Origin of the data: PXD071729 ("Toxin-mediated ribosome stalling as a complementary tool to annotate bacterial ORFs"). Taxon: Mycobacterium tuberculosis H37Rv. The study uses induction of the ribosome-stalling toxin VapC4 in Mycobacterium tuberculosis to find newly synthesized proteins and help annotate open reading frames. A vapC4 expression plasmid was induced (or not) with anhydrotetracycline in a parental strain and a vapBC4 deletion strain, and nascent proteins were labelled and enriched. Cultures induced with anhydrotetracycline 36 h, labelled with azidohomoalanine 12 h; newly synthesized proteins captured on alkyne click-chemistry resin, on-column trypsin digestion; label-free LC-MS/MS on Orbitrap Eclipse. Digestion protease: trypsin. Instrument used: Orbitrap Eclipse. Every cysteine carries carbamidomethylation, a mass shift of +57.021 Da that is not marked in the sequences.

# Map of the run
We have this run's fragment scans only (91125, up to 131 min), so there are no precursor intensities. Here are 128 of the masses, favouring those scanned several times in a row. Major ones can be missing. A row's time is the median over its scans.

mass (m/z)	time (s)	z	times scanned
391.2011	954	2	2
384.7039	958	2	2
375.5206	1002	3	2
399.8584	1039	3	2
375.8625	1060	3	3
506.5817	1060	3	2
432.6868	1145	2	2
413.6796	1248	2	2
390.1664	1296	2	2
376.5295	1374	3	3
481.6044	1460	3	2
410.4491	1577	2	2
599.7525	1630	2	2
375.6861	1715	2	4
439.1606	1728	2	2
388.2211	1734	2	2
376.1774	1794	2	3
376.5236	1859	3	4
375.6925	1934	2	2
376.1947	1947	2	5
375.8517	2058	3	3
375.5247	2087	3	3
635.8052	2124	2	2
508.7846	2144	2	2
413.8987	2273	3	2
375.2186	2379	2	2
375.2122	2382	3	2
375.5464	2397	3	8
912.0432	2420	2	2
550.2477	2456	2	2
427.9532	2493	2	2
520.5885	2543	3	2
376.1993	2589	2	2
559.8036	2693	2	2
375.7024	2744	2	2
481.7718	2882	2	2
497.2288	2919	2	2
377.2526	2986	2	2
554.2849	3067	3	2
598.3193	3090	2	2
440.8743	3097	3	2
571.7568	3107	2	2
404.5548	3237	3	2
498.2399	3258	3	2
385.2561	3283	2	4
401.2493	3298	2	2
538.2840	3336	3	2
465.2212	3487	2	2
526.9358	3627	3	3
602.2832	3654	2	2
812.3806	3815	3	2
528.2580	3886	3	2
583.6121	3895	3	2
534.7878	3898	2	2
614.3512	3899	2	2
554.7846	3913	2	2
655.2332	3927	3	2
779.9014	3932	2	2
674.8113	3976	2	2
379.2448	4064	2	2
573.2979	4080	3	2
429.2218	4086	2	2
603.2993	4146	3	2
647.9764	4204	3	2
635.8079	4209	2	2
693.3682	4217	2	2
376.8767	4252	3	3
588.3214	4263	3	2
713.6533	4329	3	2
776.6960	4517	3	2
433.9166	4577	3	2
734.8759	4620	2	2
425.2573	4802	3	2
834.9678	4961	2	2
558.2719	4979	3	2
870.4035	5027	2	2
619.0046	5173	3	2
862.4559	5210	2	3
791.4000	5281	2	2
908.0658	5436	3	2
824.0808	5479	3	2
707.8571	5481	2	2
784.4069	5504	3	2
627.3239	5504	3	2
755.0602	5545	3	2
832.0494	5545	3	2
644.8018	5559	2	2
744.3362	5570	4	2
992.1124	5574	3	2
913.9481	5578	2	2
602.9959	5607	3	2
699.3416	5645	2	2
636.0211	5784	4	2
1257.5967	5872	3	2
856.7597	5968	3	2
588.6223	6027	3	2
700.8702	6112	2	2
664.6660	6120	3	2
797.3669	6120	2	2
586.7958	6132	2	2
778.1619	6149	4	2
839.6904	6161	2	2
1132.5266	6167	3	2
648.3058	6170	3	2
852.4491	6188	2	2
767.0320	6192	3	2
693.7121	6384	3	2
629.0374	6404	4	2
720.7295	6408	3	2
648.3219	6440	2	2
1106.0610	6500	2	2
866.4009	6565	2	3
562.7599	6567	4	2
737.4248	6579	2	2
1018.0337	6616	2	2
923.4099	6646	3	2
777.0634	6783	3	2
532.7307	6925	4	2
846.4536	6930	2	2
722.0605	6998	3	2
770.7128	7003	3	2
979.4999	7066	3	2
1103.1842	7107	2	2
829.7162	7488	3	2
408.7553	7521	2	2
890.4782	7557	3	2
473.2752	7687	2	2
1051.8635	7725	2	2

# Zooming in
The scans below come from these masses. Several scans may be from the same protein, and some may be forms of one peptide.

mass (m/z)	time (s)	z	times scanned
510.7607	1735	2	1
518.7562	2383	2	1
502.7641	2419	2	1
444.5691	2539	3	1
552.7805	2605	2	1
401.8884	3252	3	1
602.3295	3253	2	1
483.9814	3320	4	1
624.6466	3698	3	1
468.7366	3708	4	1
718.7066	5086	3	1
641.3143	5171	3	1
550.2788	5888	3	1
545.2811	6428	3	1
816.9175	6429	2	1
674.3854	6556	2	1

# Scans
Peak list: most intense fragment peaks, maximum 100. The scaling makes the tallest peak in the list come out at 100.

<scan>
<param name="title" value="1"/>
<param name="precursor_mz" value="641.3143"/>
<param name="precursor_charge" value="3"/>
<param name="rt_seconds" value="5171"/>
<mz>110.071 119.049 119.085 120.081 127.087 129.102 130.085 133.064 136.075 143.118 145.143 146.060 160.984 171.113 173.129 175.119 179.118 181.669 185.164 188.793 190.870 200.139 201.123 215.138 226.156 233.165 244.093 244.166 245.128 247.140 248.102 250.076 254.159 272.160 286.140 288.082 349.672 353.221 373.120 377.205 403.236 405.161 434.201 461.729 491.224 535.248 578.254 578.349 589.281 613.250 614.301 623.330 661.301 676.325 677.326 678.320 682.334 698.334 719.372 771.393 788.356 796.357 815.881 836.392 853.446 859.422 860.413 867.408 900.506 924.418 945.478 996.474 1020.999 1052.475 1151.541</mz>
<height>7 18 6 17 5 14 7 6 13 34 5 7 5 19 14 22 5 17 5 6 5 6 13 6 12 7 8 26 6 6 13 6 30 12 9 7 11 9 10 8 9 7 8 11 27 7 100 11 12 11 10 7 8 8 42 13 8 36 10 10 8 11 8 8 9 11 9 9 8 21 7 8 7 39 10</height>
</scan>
Likeliest peptide: AVTVDGDLVGAGW(+3.99)VSGGSDR (90%)
From: Chromosome partition protein Smc (smc, P9WGF3)
Annotated peaks:
143.118,a2
171.113,b2
175.119,y1
244.166,a3
272.160,b3
286.140,int. GDL
288.082,int. DGD
353.221,b4-18
434.201,y4
491.224,y5
578.254,y6
677.326,y7
771.393,b8
867.408,y8
924.418,y9
1052.475,y11
1151.541,y12

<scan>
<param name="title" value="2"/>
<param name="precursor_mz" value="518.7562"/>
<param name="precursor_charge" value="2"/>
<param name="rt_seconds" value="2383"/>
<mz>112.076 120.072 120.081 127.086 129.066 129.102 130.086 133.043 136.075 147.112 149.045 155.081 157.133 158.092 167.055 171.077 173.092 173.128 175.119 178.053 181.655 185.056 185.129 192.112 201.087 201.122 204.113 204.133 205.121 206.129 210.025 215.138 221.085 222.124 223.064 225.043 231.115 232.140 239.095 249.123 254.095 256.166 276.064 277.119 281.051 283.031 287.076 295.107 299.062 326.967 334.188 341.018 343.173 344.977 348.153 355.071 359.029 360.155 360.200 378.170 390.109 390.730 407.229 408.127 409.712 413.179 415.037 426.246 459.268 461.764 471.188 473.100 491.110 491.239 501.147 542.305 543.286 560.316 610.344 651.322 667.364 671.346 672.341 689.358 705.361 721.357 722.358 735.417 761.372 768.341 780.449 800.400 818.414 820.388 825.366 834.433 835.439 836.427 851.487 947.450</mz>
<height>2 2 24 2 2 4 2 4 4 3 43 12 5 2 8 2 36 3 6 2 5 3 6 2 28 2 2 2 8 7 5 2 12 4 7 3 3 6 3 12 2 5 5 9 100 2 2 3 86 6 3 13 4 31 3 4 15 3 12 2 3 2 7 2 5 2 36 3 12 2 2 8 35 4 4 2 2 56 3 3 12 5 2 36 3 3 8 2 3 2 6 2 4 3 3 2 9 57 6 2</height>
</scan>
Likeliest peptide: AEFETVQGR (99%)
From: Chromosome partition protein Smc (smc, P9WGF3)
Annotated peaks:
120.081,Imm-F
158.092,y1-17
173.092,a2
175.119,y1
201.087,b2
232.140,y2
343.173,y3-17
348.153,b3
360.200,y3
409.712,y7-18(2+)
459.268,y4
542.305,y5-18
543.286,y5-17
560.316,y5
671.346,y6-18
689.358,y6
818.414,y7-18
836.427,y7
947.450,y8-18
Looks chimeric with: LAAIGAHVQR, 2+, precursor 518.31. Ions: b2 185.129, b3 256.166, y5 610.344, y6 667.364, y7 780.449, y8 851.487

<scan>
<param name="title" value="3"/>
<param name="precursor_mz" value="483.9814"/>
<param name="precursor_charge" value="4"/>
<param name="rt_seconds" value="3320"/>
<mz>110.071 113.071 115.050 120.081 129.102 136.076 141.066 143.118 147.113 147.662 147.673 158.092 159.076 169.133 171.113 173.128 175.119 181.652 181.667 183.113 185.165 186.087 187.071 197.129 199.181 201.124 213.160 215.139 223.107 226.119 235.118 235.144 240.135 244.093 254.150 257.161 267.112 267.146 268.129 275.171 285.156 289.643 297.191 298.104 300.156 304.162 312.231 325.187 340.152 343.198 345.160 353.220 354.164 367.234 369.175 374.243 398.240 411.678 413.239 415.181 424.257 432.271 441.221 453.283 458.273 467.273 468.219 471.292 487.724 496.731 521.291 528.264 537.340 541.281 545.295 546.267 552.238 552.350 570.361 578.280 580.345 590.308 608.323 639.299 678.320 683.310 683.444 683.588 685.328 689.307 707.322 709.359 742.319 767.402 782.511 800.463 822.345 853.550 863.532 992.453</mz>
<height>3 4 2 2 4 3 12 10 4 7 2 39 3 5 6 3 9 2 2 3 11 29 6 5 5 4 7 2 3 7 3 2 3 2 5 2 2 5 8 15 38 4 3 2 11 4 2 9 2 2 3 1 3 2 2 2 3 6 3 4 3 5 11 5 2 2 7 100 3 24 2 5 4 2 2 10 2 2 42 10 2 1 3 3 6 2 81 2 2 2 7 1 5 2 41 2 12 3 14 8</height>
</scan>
Likeliest peptide: IGELDQGEVGLDEHHER (99%)
From: Chromosome partition protein Smc (smc, P9WGF3)
Annotated peaks:
110.071,Imm-H
143.118,a2
158.092,y1-17
171.113,b2
175.119,y1
289.643,y4(2+)
300.156,b3
304.162,y2
345.160,y5-18(2+)
354.164,y5(2+)
411.678,y6(2+)
413.239,b4
415.181,int. GELD
441.221,y3
468.219,y7(2+)
487.724,y8-18(2+)
496.731,y8(2+)
528.264,b5
546.267,y9(2+)
578.280,y4
639.299,y11(2+)
689.307,y5-18
707.322,y5
822.345,y6
992.453,y8
Looks chimeric with: NAVIVPVGAK, 2+, precursor 484.30. Ions: y1 147.113, b2 186.087, y3 275.171, b3 285.156, y4 374.243, b4 398.240, y5 471.292, y6 570.361, y7 683.444, y8 782.511, y9 853.550

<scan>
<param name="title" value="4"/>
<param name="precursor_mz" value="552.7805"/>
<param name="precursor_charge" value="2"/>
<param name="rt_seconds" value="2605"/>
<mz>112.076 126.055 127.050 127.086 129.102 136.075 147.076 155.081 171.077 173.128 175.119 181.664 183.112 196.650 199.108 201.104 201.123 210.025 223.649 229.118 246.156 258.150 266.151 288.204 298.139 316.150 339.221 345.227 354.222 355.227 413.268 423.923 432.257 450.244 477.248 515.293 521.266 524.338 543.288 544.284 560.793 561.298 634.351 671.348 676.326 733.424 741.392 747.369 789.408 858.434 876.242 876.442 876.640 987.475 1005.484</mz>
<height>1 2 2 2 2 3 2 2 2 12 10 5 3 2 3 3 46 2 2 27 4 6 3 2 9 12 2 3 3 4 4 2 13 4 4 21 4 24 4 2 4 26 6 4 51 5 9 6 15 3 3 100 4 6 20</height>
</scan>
Likeliest peptide: VESIDESVAR (99%)
From: Chromosome partition protein Smc (smc, P9WGF3)
Annotated peaks:
175.119,y1
201.123,a2
229.118,b2
246.156,y2
298.139,b3-18
316.150,b3
345.227,y3
432.257,y4
543.288,y5-18
561.298,y5
676.326,y6
789.408,y7
858.434,y8-18
876.442,y8
987.475,y9-18
1005.484,y9

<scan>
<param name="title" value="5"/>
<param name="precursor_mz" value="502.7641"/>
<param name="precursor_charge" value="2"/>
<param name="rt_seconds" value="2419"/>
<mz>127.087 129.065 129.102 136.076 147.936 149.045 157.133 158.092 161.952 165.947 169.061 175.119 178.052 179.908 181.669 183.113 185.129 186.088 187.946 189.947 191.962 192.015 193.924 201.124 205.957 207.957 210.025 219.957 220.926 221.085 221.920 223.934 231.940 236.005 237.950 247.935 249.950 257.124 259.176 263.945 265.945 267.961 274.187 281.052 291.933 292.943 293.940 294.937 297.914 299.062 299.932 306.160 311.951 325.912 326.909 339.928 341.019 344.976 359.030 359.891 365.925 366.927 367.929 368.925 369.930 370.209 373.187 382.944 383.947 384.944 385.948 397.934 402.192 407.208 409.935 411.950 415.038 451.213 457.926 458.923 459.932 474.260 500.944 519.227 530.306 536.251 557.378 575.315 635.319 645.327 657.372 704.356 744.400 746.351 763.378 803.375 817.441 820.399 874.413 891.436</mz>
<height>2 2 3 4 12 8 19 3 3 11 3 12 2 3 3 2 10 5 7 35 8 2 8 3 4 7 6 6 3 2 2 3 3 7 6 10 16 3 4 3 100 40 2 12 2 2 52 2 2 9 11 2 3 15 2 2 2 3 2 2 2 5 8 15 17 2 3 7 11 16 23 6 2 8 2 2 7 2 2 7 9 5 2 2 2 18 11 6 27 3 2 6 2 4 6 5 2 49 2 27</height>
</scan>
Likeliest peptide: LAGQVETMR (99%)
From: Chromosome partition protein Smc (smc, P9WGF3)
Annotated peaks:
157.133,a2
158.092,y1-17
175.119,y1
185.129,b2
257.124,int. AGQ
306.160,y2
370.209,b4
373.187,y6-18(2+)
402.192,y7-17(2+)
407.208,y3
519.227,y4-17
536.251,y4
635.319,y5
746.351,y6-17
763.378,y6
803.375,y7-17
820.399,y7
874.413,y8-17
891.436,y8

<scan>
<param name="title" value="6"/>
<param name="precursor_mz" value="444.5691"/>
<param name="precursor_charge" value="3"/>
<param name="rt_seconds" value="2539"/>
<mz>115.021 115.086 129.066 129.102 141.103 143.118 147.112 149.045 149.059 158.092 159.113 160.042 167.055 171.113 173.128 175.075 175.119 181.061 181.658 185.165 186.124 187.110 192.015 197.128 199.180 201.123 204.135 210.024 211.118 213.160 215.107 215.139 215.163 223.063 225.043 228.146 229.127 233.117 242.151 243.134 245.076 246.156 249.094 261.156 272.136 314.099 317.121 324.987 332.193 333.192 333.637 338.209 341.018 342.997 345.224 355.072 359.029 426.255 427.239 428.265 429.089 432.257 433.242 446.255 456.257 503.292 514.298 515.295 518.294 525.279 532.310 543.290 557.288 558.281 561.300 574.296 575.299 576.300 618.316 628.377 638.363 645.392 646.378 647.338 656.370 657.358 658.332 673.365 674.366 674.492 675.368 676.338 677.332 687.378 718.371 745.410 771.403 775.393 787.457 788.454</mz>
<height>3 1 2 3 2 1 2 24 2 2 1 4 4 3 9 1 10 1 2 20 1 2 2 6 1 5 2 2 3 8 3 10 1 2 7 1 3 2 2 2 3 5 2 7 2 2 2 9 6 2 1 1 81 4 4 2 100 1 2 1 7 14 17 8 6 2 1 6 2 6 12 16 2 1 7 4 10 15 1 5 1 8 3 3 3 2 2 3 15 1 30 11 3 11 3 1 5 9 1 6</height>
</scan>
Compared with scan 4, this peptide measures about 227.14 Da heavier. The peaks in common include scan 4's y1, y2, y3, y4 and y5. Moved by the same mass: that scan's b2 to 456.257 (b4 here), b3 to 543.290 (b5 here).
Likeliest peptide: ARVESIDESVAR (90%)
From: Chromosome partition protein Smc (smc, P9WGF3)
Annotated peaks:
158.092,y1-17
175.119,y1
211.118,b2-17
228.146,b2
229.127,y2-17
246.156,y2
345.224,y3
428.265,a4
432.257,y4
456.257,b4
515.295,a5
525.279,b5-18
543.290,b5
561.300,y5
628.377,a6
638.363,b6-18
656.370,b6
771.403,b7
Looks chimeric with: EIIVTAGGK, 2+, precursor 444.26. Ions: y1 147.112, y2 204.135, b2 243.134, y3 261.156, y4 332.193, y5 433.242, y6 532.310, y7 645.392

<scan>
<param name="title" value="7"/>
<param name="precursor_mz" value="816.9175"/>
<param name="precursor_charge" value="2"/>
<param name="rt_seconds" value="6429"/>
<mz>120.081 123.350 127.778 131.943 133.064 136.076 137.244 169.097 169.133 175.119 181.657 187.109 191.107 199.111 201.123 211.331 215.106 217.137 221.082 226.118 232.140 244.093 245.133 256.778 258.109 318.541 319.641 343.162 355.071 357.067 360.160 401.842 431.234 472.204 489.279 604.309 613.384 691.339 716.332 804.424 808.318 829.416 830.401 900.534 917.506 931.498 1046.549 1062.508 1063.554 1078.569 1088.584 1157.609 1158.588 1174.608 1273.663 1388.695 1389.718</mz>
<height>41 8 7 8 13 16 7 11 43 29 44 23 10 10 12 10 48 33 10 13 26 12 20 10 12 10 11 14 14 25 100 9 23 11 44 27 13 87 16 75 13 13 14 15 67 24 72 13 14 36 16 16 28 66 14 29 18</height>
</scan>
Likeliest peptide: LMDVQELLSDSGIGR (99%)
From: Chromosome partition protein Smc (smc, P9WGF3)
Annotated peaks:
175.119,y1
201.123,int. LS
217.137,a2
232.140,y2
245.133,b2
258.109,int. QE
343.162,int. DVQ
360.160,b3
472.204,int. DVQE
489.279,y5
604.309,y6
691.339,y7
716.332,b6
804.424,y8
829.416,b7
917.506,y9
1046.549,y10
1174.608,y11
1388.695,y13

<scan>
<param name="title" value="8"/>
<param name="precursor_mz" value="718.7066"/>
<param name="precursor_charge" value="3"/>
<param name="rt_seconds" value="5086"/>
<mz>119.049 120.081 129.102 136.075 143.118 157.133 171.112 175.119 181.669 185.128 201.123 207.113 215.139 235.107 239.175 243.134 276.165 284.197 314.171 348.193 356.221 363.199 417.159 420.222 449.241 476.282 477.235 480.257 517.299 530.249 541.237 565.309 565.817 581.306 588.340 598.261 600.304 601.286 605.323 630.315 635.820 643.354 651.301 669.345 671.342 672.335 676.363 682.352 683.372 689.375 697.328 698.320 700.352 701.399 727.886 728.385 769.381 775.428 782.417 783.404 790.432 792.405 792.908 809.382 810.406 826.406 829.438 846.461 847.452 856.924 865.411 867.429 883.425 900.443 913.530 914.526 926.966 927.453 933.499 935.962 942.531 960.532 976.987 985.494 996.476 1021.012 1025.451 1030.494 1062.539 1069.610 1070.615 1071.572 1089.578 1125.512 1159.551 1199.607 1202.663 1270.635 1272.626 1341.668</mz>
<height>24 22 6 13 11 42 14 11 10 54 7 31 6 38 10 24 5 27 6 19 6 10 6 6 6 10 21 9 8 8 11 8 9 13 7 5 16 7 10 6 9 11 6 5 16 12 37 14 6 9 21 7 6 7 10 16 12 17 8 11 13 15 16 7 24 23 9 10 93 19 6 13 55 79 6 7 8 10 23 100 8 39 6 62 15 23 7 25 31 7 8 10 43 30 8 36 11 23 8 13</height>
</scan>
Likeliest peptide: LAVASEELAAHESAVAELSTR (99%)
From: Chromosome partition protein Smc (smc, P9WGF3)
Annotated peaks:
143.118,int. AV-28
157.133,a2
171.112,int. AV
175.119,y1
185.128,b2
201.123,int. LS
215.139,int. EL-28
243.134,int. EL
276.165,y2
284.197,b3
314.171,int. ELA
363.199,y3
417.159,int. ASEE
476.282,y4
600.304,y11(2+)
605.323,y5
635.820,y12(2+)
671.342,y13(2+)
676.363,y6
700.352,b7
727.886,y14(2+)
728.385,y14(2+) 13C
775.428,y7
783.404,y15-18(2+)
792.405,y15(2+)
792.908,y15(2+) 13C
829.438,y8-17
846.461,y8
856.924,y16(2+)
900.443,y17(2+)
926.966,y18-18(2+)
927.453,y18-17(2+)
933.499,y9
935.962,y18(2+)
976.987,y19-17(2+)
985.494,y19(2+)
1021.012,y20(2+)
1062.539,y10
1199.607,y11
1270.635,y12
1341.668,y13
Looks chimeric with: DRPGDGVLGEEFGGSTTFTGR, 3+, precursor 719.01. Ions: y4 480.257, b5 541.237, y5 581.306, b6 598.261, y6 682.352, b7 697.328, y7 769.381, b8 810.406, y8 826.406, b9 867.429, y9 883.425, b10 996.476, y10 1030.494, b11 1125.512

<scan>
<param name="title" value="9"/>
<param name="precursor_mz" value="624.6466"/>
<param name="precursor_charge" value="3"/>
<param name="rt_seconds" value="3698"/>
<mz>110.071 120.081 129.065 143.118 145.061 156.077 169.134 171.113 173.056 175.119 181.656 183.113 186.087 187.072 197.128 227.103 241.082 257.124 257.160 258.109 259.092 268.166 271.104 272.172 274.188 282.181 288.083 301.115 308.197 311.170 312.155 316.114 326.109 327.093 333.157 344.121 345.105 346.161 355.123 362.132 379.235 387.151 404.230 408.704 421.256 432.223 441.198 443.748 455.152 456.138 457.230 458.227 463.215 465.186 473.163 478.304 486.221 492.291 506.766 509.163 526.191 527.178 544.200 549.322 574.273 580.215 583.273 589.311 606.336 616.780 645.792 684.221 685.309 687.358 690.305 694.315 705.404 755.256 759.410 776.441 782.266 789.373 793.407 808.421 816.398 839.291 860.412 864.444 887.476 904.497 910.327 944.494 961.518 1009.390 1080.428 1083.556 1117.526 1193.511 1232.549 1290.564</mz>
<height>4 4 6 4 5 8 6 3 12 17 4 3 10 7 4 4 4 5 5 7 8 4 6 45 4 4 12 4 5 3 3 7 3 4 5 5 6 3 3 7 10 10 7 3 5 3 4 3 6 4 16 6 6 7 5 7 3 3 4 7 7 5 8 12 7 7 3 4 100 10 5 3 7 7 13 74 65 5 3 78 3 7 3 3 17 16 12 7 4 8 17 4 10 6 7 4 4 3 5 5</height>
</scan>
Likeliest peptide: AHHLDIEPVAVSDTDPR (99%)
From: Chromosome partition protein Smc (smc, P9WGF3)
Annotated peaks:
110.071,Imm-H
175.119,y1
272.172,y2
346.161,b3
408.704,b7(2+)
457.230,b8(2+)
506.766,b9(2+)
574.273,b5
687.358,b6
690.305,y6
789.373,y7
816.398,b7
860.412,y8
1083.556,b10
Looks chimeric with: AGEEVPPLAVAGSDDGHDH, 3+, precursor 624.95. Ions: b2 129.065, y1 156.077, b3 258.109, y2 271.104, b4 387.151, y4 465.186, b5 486.221, b6 583.273, y7 782.266, b8 793.407, y8 839.291, b9 864.444, y9 910.327, y10 1009.390, y11 1080.428, y12 1193.511, y13 1290.564

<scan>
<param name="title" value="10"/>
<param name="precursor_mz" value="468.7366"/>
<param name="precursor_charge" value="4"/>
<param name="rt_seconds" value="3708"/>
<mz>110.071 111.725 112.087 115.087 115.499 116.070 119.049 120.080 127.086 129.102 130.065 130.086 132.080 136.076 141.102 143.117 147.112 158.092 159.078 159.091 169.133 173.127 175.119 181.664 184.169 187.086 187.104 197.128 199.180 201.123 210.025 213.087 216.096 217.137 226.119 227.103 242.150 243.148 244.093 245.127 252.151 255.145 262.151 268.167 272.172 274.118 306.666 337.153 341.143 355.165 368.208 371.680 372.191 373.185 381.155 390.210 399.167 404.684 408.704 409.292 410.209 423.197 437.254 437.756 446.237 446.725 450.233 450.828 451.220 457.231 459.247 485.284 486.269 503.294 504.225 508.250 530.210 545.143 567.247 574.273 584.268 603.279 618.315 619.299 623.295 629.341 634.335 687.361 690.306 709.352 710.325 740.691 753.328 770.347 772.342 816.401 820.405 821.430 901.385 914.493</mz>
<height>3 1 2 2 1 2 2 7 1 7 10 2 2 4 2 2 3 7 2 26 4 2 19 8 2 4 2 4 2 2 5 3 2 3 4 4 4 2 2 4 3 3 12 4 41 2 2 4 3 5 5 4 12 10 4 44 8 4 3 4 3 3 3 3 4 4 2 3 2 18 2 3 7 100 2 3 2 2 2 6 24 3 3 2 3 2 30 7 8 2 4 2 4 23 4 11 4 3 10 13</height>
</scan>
The same neutral mass as scan 9, at another charge and at about the same time. Shared peaks include scan 9's b5, b6, b7, b7(2+), b8(2+), y1, y2 and y6.
Likeliest peptide: AHHLDIEPVAVSDTDPR (99%)
From: Chromosome partition protein Smc (smc, P9WGF3)
Annotated peaks:
110.071,Imm-H
112.087,Imm-R-17
158.092,y1-17
175.119,y1
255.145,y2-17
272.172,y2
408.704,b7(2+)
457.231,b8(2+)
459.247,b4
574.273,b5
603.279,y5
687.361,b6
690.306,y6
772.342,y7-17
816.401,b7
Looks chimeric with: KNEPDWMLQSR, 3+, precursor 468.56. Ions: y2 262.151, b3 372.191, y3 390.210, y4 503.294, b5 584.268, y5 634.335, b6 770.347, b7 901.385

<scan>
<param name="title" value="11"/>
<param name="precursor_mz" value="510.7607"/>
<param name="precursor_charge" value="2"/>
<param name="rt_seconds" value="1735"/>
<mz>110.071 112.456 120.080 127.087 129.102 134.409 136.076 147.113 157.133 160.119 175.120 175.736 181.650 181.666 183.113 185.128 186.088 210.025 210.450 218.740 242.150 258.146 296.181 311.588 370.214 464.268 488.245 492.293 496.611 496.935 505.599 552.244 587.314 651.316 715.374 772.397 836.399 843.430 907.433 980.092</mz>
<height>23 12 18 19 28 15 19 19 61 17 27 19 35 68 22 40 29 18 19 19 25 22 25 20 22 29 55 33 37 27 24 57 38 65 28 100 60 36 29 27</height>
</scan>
Against scan 5, the neutral mass is about 15.99 Da heavier. Recurring here: scan 5's b2, b4 and y1. Shifted by that mass: that scan's y4 to 552.244, y5 to 651.316, y7 to 836.399, y8 to 907.433.
Likeliest peptide: LAGQVETM(+15.99)R (99%)
From: Chromosome partition protein Smc (smc, P9WGF3)
Annotated peaks:
157.133,a2
175.120,y1
185.128,b2
242.150,b3
370.214,b4
488.245,y4-64
552.244,y4
587.314,y5-64
651.316,y5
715.374,y6-64
772.397,y7-64
836.399,y7
843.430,y8-64
907.433,y8

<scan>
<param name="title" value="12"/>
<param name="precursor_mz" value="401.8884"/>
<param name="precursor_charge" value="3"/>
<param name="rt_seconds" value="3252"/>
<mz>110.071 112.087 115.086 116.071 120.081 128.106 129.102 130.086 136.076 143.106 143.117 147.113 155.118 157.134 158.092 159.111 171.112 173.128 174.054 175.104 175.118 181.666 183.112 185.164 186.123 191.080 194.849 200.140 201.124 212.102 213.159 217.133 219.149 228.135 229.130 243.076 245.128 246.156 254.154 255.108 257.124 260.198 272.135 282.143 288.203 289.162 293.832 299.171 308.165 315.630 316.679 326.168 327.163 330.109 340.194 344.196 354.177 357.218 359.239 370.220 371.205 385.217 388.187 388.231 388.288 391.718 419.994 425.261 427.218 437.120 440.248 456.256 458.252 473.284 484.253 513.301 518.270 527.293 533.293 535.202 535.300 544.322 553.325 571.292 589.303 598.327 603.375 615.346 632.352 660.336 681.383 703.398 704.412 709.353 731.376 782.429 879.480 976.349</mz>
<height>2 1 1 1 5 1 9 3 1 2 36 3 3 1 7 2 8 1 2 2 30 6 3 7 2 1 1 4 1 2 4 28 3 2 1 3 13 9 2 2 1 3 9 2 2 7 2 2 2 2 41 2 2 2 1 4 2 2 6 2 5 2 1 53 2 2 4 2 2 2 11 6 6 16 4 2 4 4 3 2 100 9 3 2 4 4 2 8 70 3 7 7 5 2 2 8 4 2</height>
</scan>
Likeliest peptide: KLDTMAANLAR (99%)
From: Chromosome partition protein Smc (smc, P9WGF3)
Annotated peaks:
112.087,Imm-R-17
158.092,y1-17
175.118,y1
229.130,y2-17
246.156,y2
357.218,b3
359.239,y3
440.248,b4-18
456.256,y4-17
458.252,b4
473.284,y4
527.293,y5-17
544.322,y5
571.292,b5-18
589.303,b5
598.327,y6-17
615.346,y6
660.336,b6
731.376,b7
Looks chimeric with: VLIPTQQHIR, 3+, precursor 402.24. Ions: b2 213.159, y2 288.203, y3 425.261, y5 681.383, y6 782.429, y7 879.480

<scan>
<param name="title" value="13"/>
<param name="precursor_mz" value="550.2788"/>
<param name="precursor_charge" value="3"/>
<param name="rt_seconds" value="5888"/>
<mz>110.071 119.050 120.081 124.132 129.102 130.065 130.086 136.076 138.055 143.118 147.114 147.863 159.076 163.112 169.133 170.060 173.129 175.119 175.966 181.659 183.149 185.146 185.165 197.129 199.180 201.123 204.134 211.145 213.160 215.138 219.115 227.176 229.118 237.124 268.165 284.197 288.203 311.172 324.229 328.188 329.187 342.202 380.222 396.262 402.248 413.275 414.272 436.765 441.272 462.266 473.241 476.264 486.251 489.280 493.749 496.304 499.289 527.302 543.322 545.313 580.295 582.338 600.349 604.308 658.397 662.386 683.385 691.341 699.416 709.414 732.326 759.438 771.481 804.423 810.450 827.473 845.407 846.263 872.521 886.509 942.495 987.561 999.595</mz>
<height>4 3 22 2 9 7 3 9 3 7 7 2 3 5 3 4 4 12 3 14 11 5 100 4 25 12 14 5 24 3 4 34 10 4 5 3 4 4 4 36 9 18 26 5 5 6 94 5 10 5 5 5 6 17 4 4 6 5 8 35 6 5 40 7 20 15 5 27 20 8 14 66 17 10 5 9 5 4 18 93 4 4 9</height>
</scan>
Relative to scan 7, this peptide measures about 15.99 Da heavier. Recurring here: that scan's y1, y5, y6, y7 and y8. Moved by the same mass: that scan's b6 to 732.326, b7 to 845.407.
Likeliest peptide: LM(+15.99)DVQELLSDSGIGR (90%)
From: Chromosome partition protein Smc (smc, P9WGF3)
Annotated peaks:
175.119,y1
197.129,b2-64
402.248,y4
489.280,y5
604.308,y6
691.341,y7
732.326,b6
804.423,y8
845.407,b7
Looks chimeric with: VIDLIMPIGK, 2+, precursor 549.83. Ions: y1 147.114, y2 204.134, b2 213.160, b3 328.188, y4 414.272, b4 441.272, y5 545.313, y6 658.397, y7 771.481, y8 886.509, y9 999.595

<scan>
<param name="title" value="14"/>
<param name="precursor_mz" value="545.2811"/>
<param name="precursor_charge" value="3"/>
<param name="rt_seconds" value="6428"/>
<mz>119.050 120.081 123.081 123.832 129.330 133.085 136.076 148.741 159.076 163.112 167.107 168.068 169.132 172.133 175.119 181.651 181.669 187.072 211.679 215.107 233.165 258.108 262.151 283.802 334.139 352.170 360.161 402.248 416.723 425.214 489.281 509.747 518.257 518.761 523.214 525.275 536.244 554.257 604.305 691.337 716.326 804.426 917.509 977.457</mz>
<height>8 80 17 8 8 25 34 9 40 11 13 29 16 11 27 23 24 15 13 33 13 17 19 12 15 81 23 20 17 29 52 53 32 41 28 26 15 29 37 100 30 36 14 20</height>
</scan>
Likeliest peptide: LMDVQELLSDSGIGR via the M+1 peak (99%)
From: Chromosome partition protein Smc (smc, P9WGF3)
Annotated peaks:
175.119,y1
360.161,b3
402.248,y4
489.281,y5
604.305,y6
691.337,y7
716.326,b6
804.426,y8
917.509,y9

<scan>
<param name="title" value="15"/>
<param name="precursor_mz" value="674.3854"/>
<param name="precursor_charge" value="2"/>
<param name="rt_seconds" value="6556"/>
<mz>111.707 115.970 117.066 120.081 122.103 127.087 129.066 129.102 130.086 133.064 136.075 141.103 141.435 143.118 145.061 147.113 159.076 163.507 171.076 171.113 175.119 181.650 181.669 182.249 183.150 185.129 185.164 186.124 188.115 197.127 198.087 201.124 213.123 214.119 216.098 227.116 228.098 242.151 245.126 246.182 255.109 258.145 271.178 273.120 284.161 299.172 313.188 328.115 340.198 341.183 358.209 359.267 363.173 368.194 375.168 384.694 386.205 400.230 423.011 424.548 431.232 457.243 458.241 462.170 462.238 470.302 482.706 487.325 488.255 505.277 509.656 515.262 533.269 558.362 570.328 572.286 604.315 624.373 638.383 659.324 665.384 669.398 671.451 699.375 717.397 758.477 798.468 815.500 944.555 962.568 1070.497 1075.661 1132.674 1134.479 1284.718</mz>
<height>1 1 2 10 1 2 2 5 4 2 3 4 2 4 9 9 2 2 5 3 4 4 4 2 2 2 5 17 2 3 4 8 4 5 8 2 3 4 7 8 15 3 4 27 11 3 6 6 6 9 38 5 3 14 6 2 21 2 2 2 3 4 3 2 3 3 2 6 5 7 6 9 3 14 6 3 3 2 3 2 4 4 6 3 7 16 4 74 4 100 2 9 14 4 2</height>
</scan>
Likeliest peptide: SGAGLFGSIAQLVK (99%)
From: Chromosome partition protein Smc (smc, P9WGF3)
Annotated peaks:
117.066,a2
120.081,Imm-F
129.066,int. GA
129.102,y1-18
130.086,y1-17
143.118,int. GL-28
145.061,b2
147.113,y1
171.113,int. GL
185.129,int. IA
198.087,b3-18
201.124,int. SI
216.098,b3
242.151,int. QL
245.126,a4
246.182,y2
255.109,b4-18
258.145,int. GSI
273.120,b4
299.172,int. GAGL
313.188,int. IAQ
358.209,a5
359.267,y3
368.194,b5-18
386.205,b5
470.302,y4-17
487.325,y4
505.277,a6
515.262,b6-18
533.269,b6
558.362,y5
572.286,b7-18
665.384,prec-18(2+)
671.451,y6
758.477,y7
798.468,y8-17
815.500,y8
944.555,y9-18
962.568,y9
1075.661,y10
1132.674,y11

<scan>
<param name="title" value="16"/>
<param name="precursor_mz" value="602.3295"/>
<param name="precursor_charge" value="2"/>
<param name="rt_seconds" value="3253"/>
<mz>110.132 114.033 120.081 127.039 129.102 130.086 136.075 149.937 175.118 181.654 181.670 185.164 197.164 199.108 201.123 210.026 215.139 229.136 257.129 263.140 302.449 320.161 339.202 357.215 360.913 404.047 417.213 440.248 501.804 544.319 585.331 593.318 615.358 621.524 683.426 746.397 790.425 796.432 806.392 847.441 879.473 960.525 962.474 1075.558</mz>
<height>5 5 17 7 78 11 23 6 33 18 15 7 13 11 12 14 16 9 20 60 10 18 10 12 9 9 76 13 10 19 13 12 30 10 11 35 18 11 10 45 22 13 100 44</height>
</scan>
Same neutral mass as scan 12, at another charge and at about the same time. The peaks in common include that scan's b3, y1, y5 and y6.
Likeliest peptide: KLDTMAANLAR (99%)
From: Chromosome partition protein Smc (smc, P9WGF3)
Annotated peaks:
175.118,y1
339.202,b3-18
357.215,b3
440.248,b4-18
544.319,y5
593.318,prec-18(2+)
615.358,y6
746.397,y7
847.441,y8
962.474,y9
1075.558,y10

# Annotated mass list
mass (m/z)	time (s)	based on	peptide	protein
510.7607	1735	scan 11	LAGQVETM(+15.99)R	smc
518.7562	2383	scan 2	AEFETVQGR	smc
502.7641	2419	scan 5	LAGQVETMR	smc
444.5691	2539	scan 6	ARVESIDESVAR	smc
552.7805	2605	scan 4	VESIDESVAR	smc
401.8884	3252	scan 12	KLDTMAANLAR	smc
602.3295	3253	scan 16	KLDTMAANLAR	smc
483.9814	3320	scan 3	IGELDQGEVGLDEHHER	smc
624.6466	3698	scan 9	AHHLDIEPVAVSDTDPR	smc
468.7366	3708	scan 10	AHHLDIEPVAVSDTDPR	smc
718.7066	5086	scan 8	LAVASEELAAHESAVAELSTR	smc
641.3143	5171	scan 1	AVTVDGDLVGAGW(+3.99)VSGGSDR	smc
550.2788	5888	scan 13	LM(+15.99)DVQELLSDSGIGR	smc
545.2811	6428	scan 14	LMDVQELLSDSGIGR via the M+1 peak	smc
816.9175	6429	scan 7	LMDVQELLSDSGIGR	smc
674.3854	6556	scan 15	SGAGLFGSIAQLVK	smc

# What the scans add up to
- Scans 1, 2, 3, 4, 5, 6, 7, 8, 9, 10, 11, 12, 13, 14, 15 and 16: 11 peptides of Chromosome partition protein Smc (smc, P9WGF3). These scans cover residues 121-135, 180-190, 262-282, 311-327, 395-415, 432-457, 511-524 and 637-656 of its 1205 residues.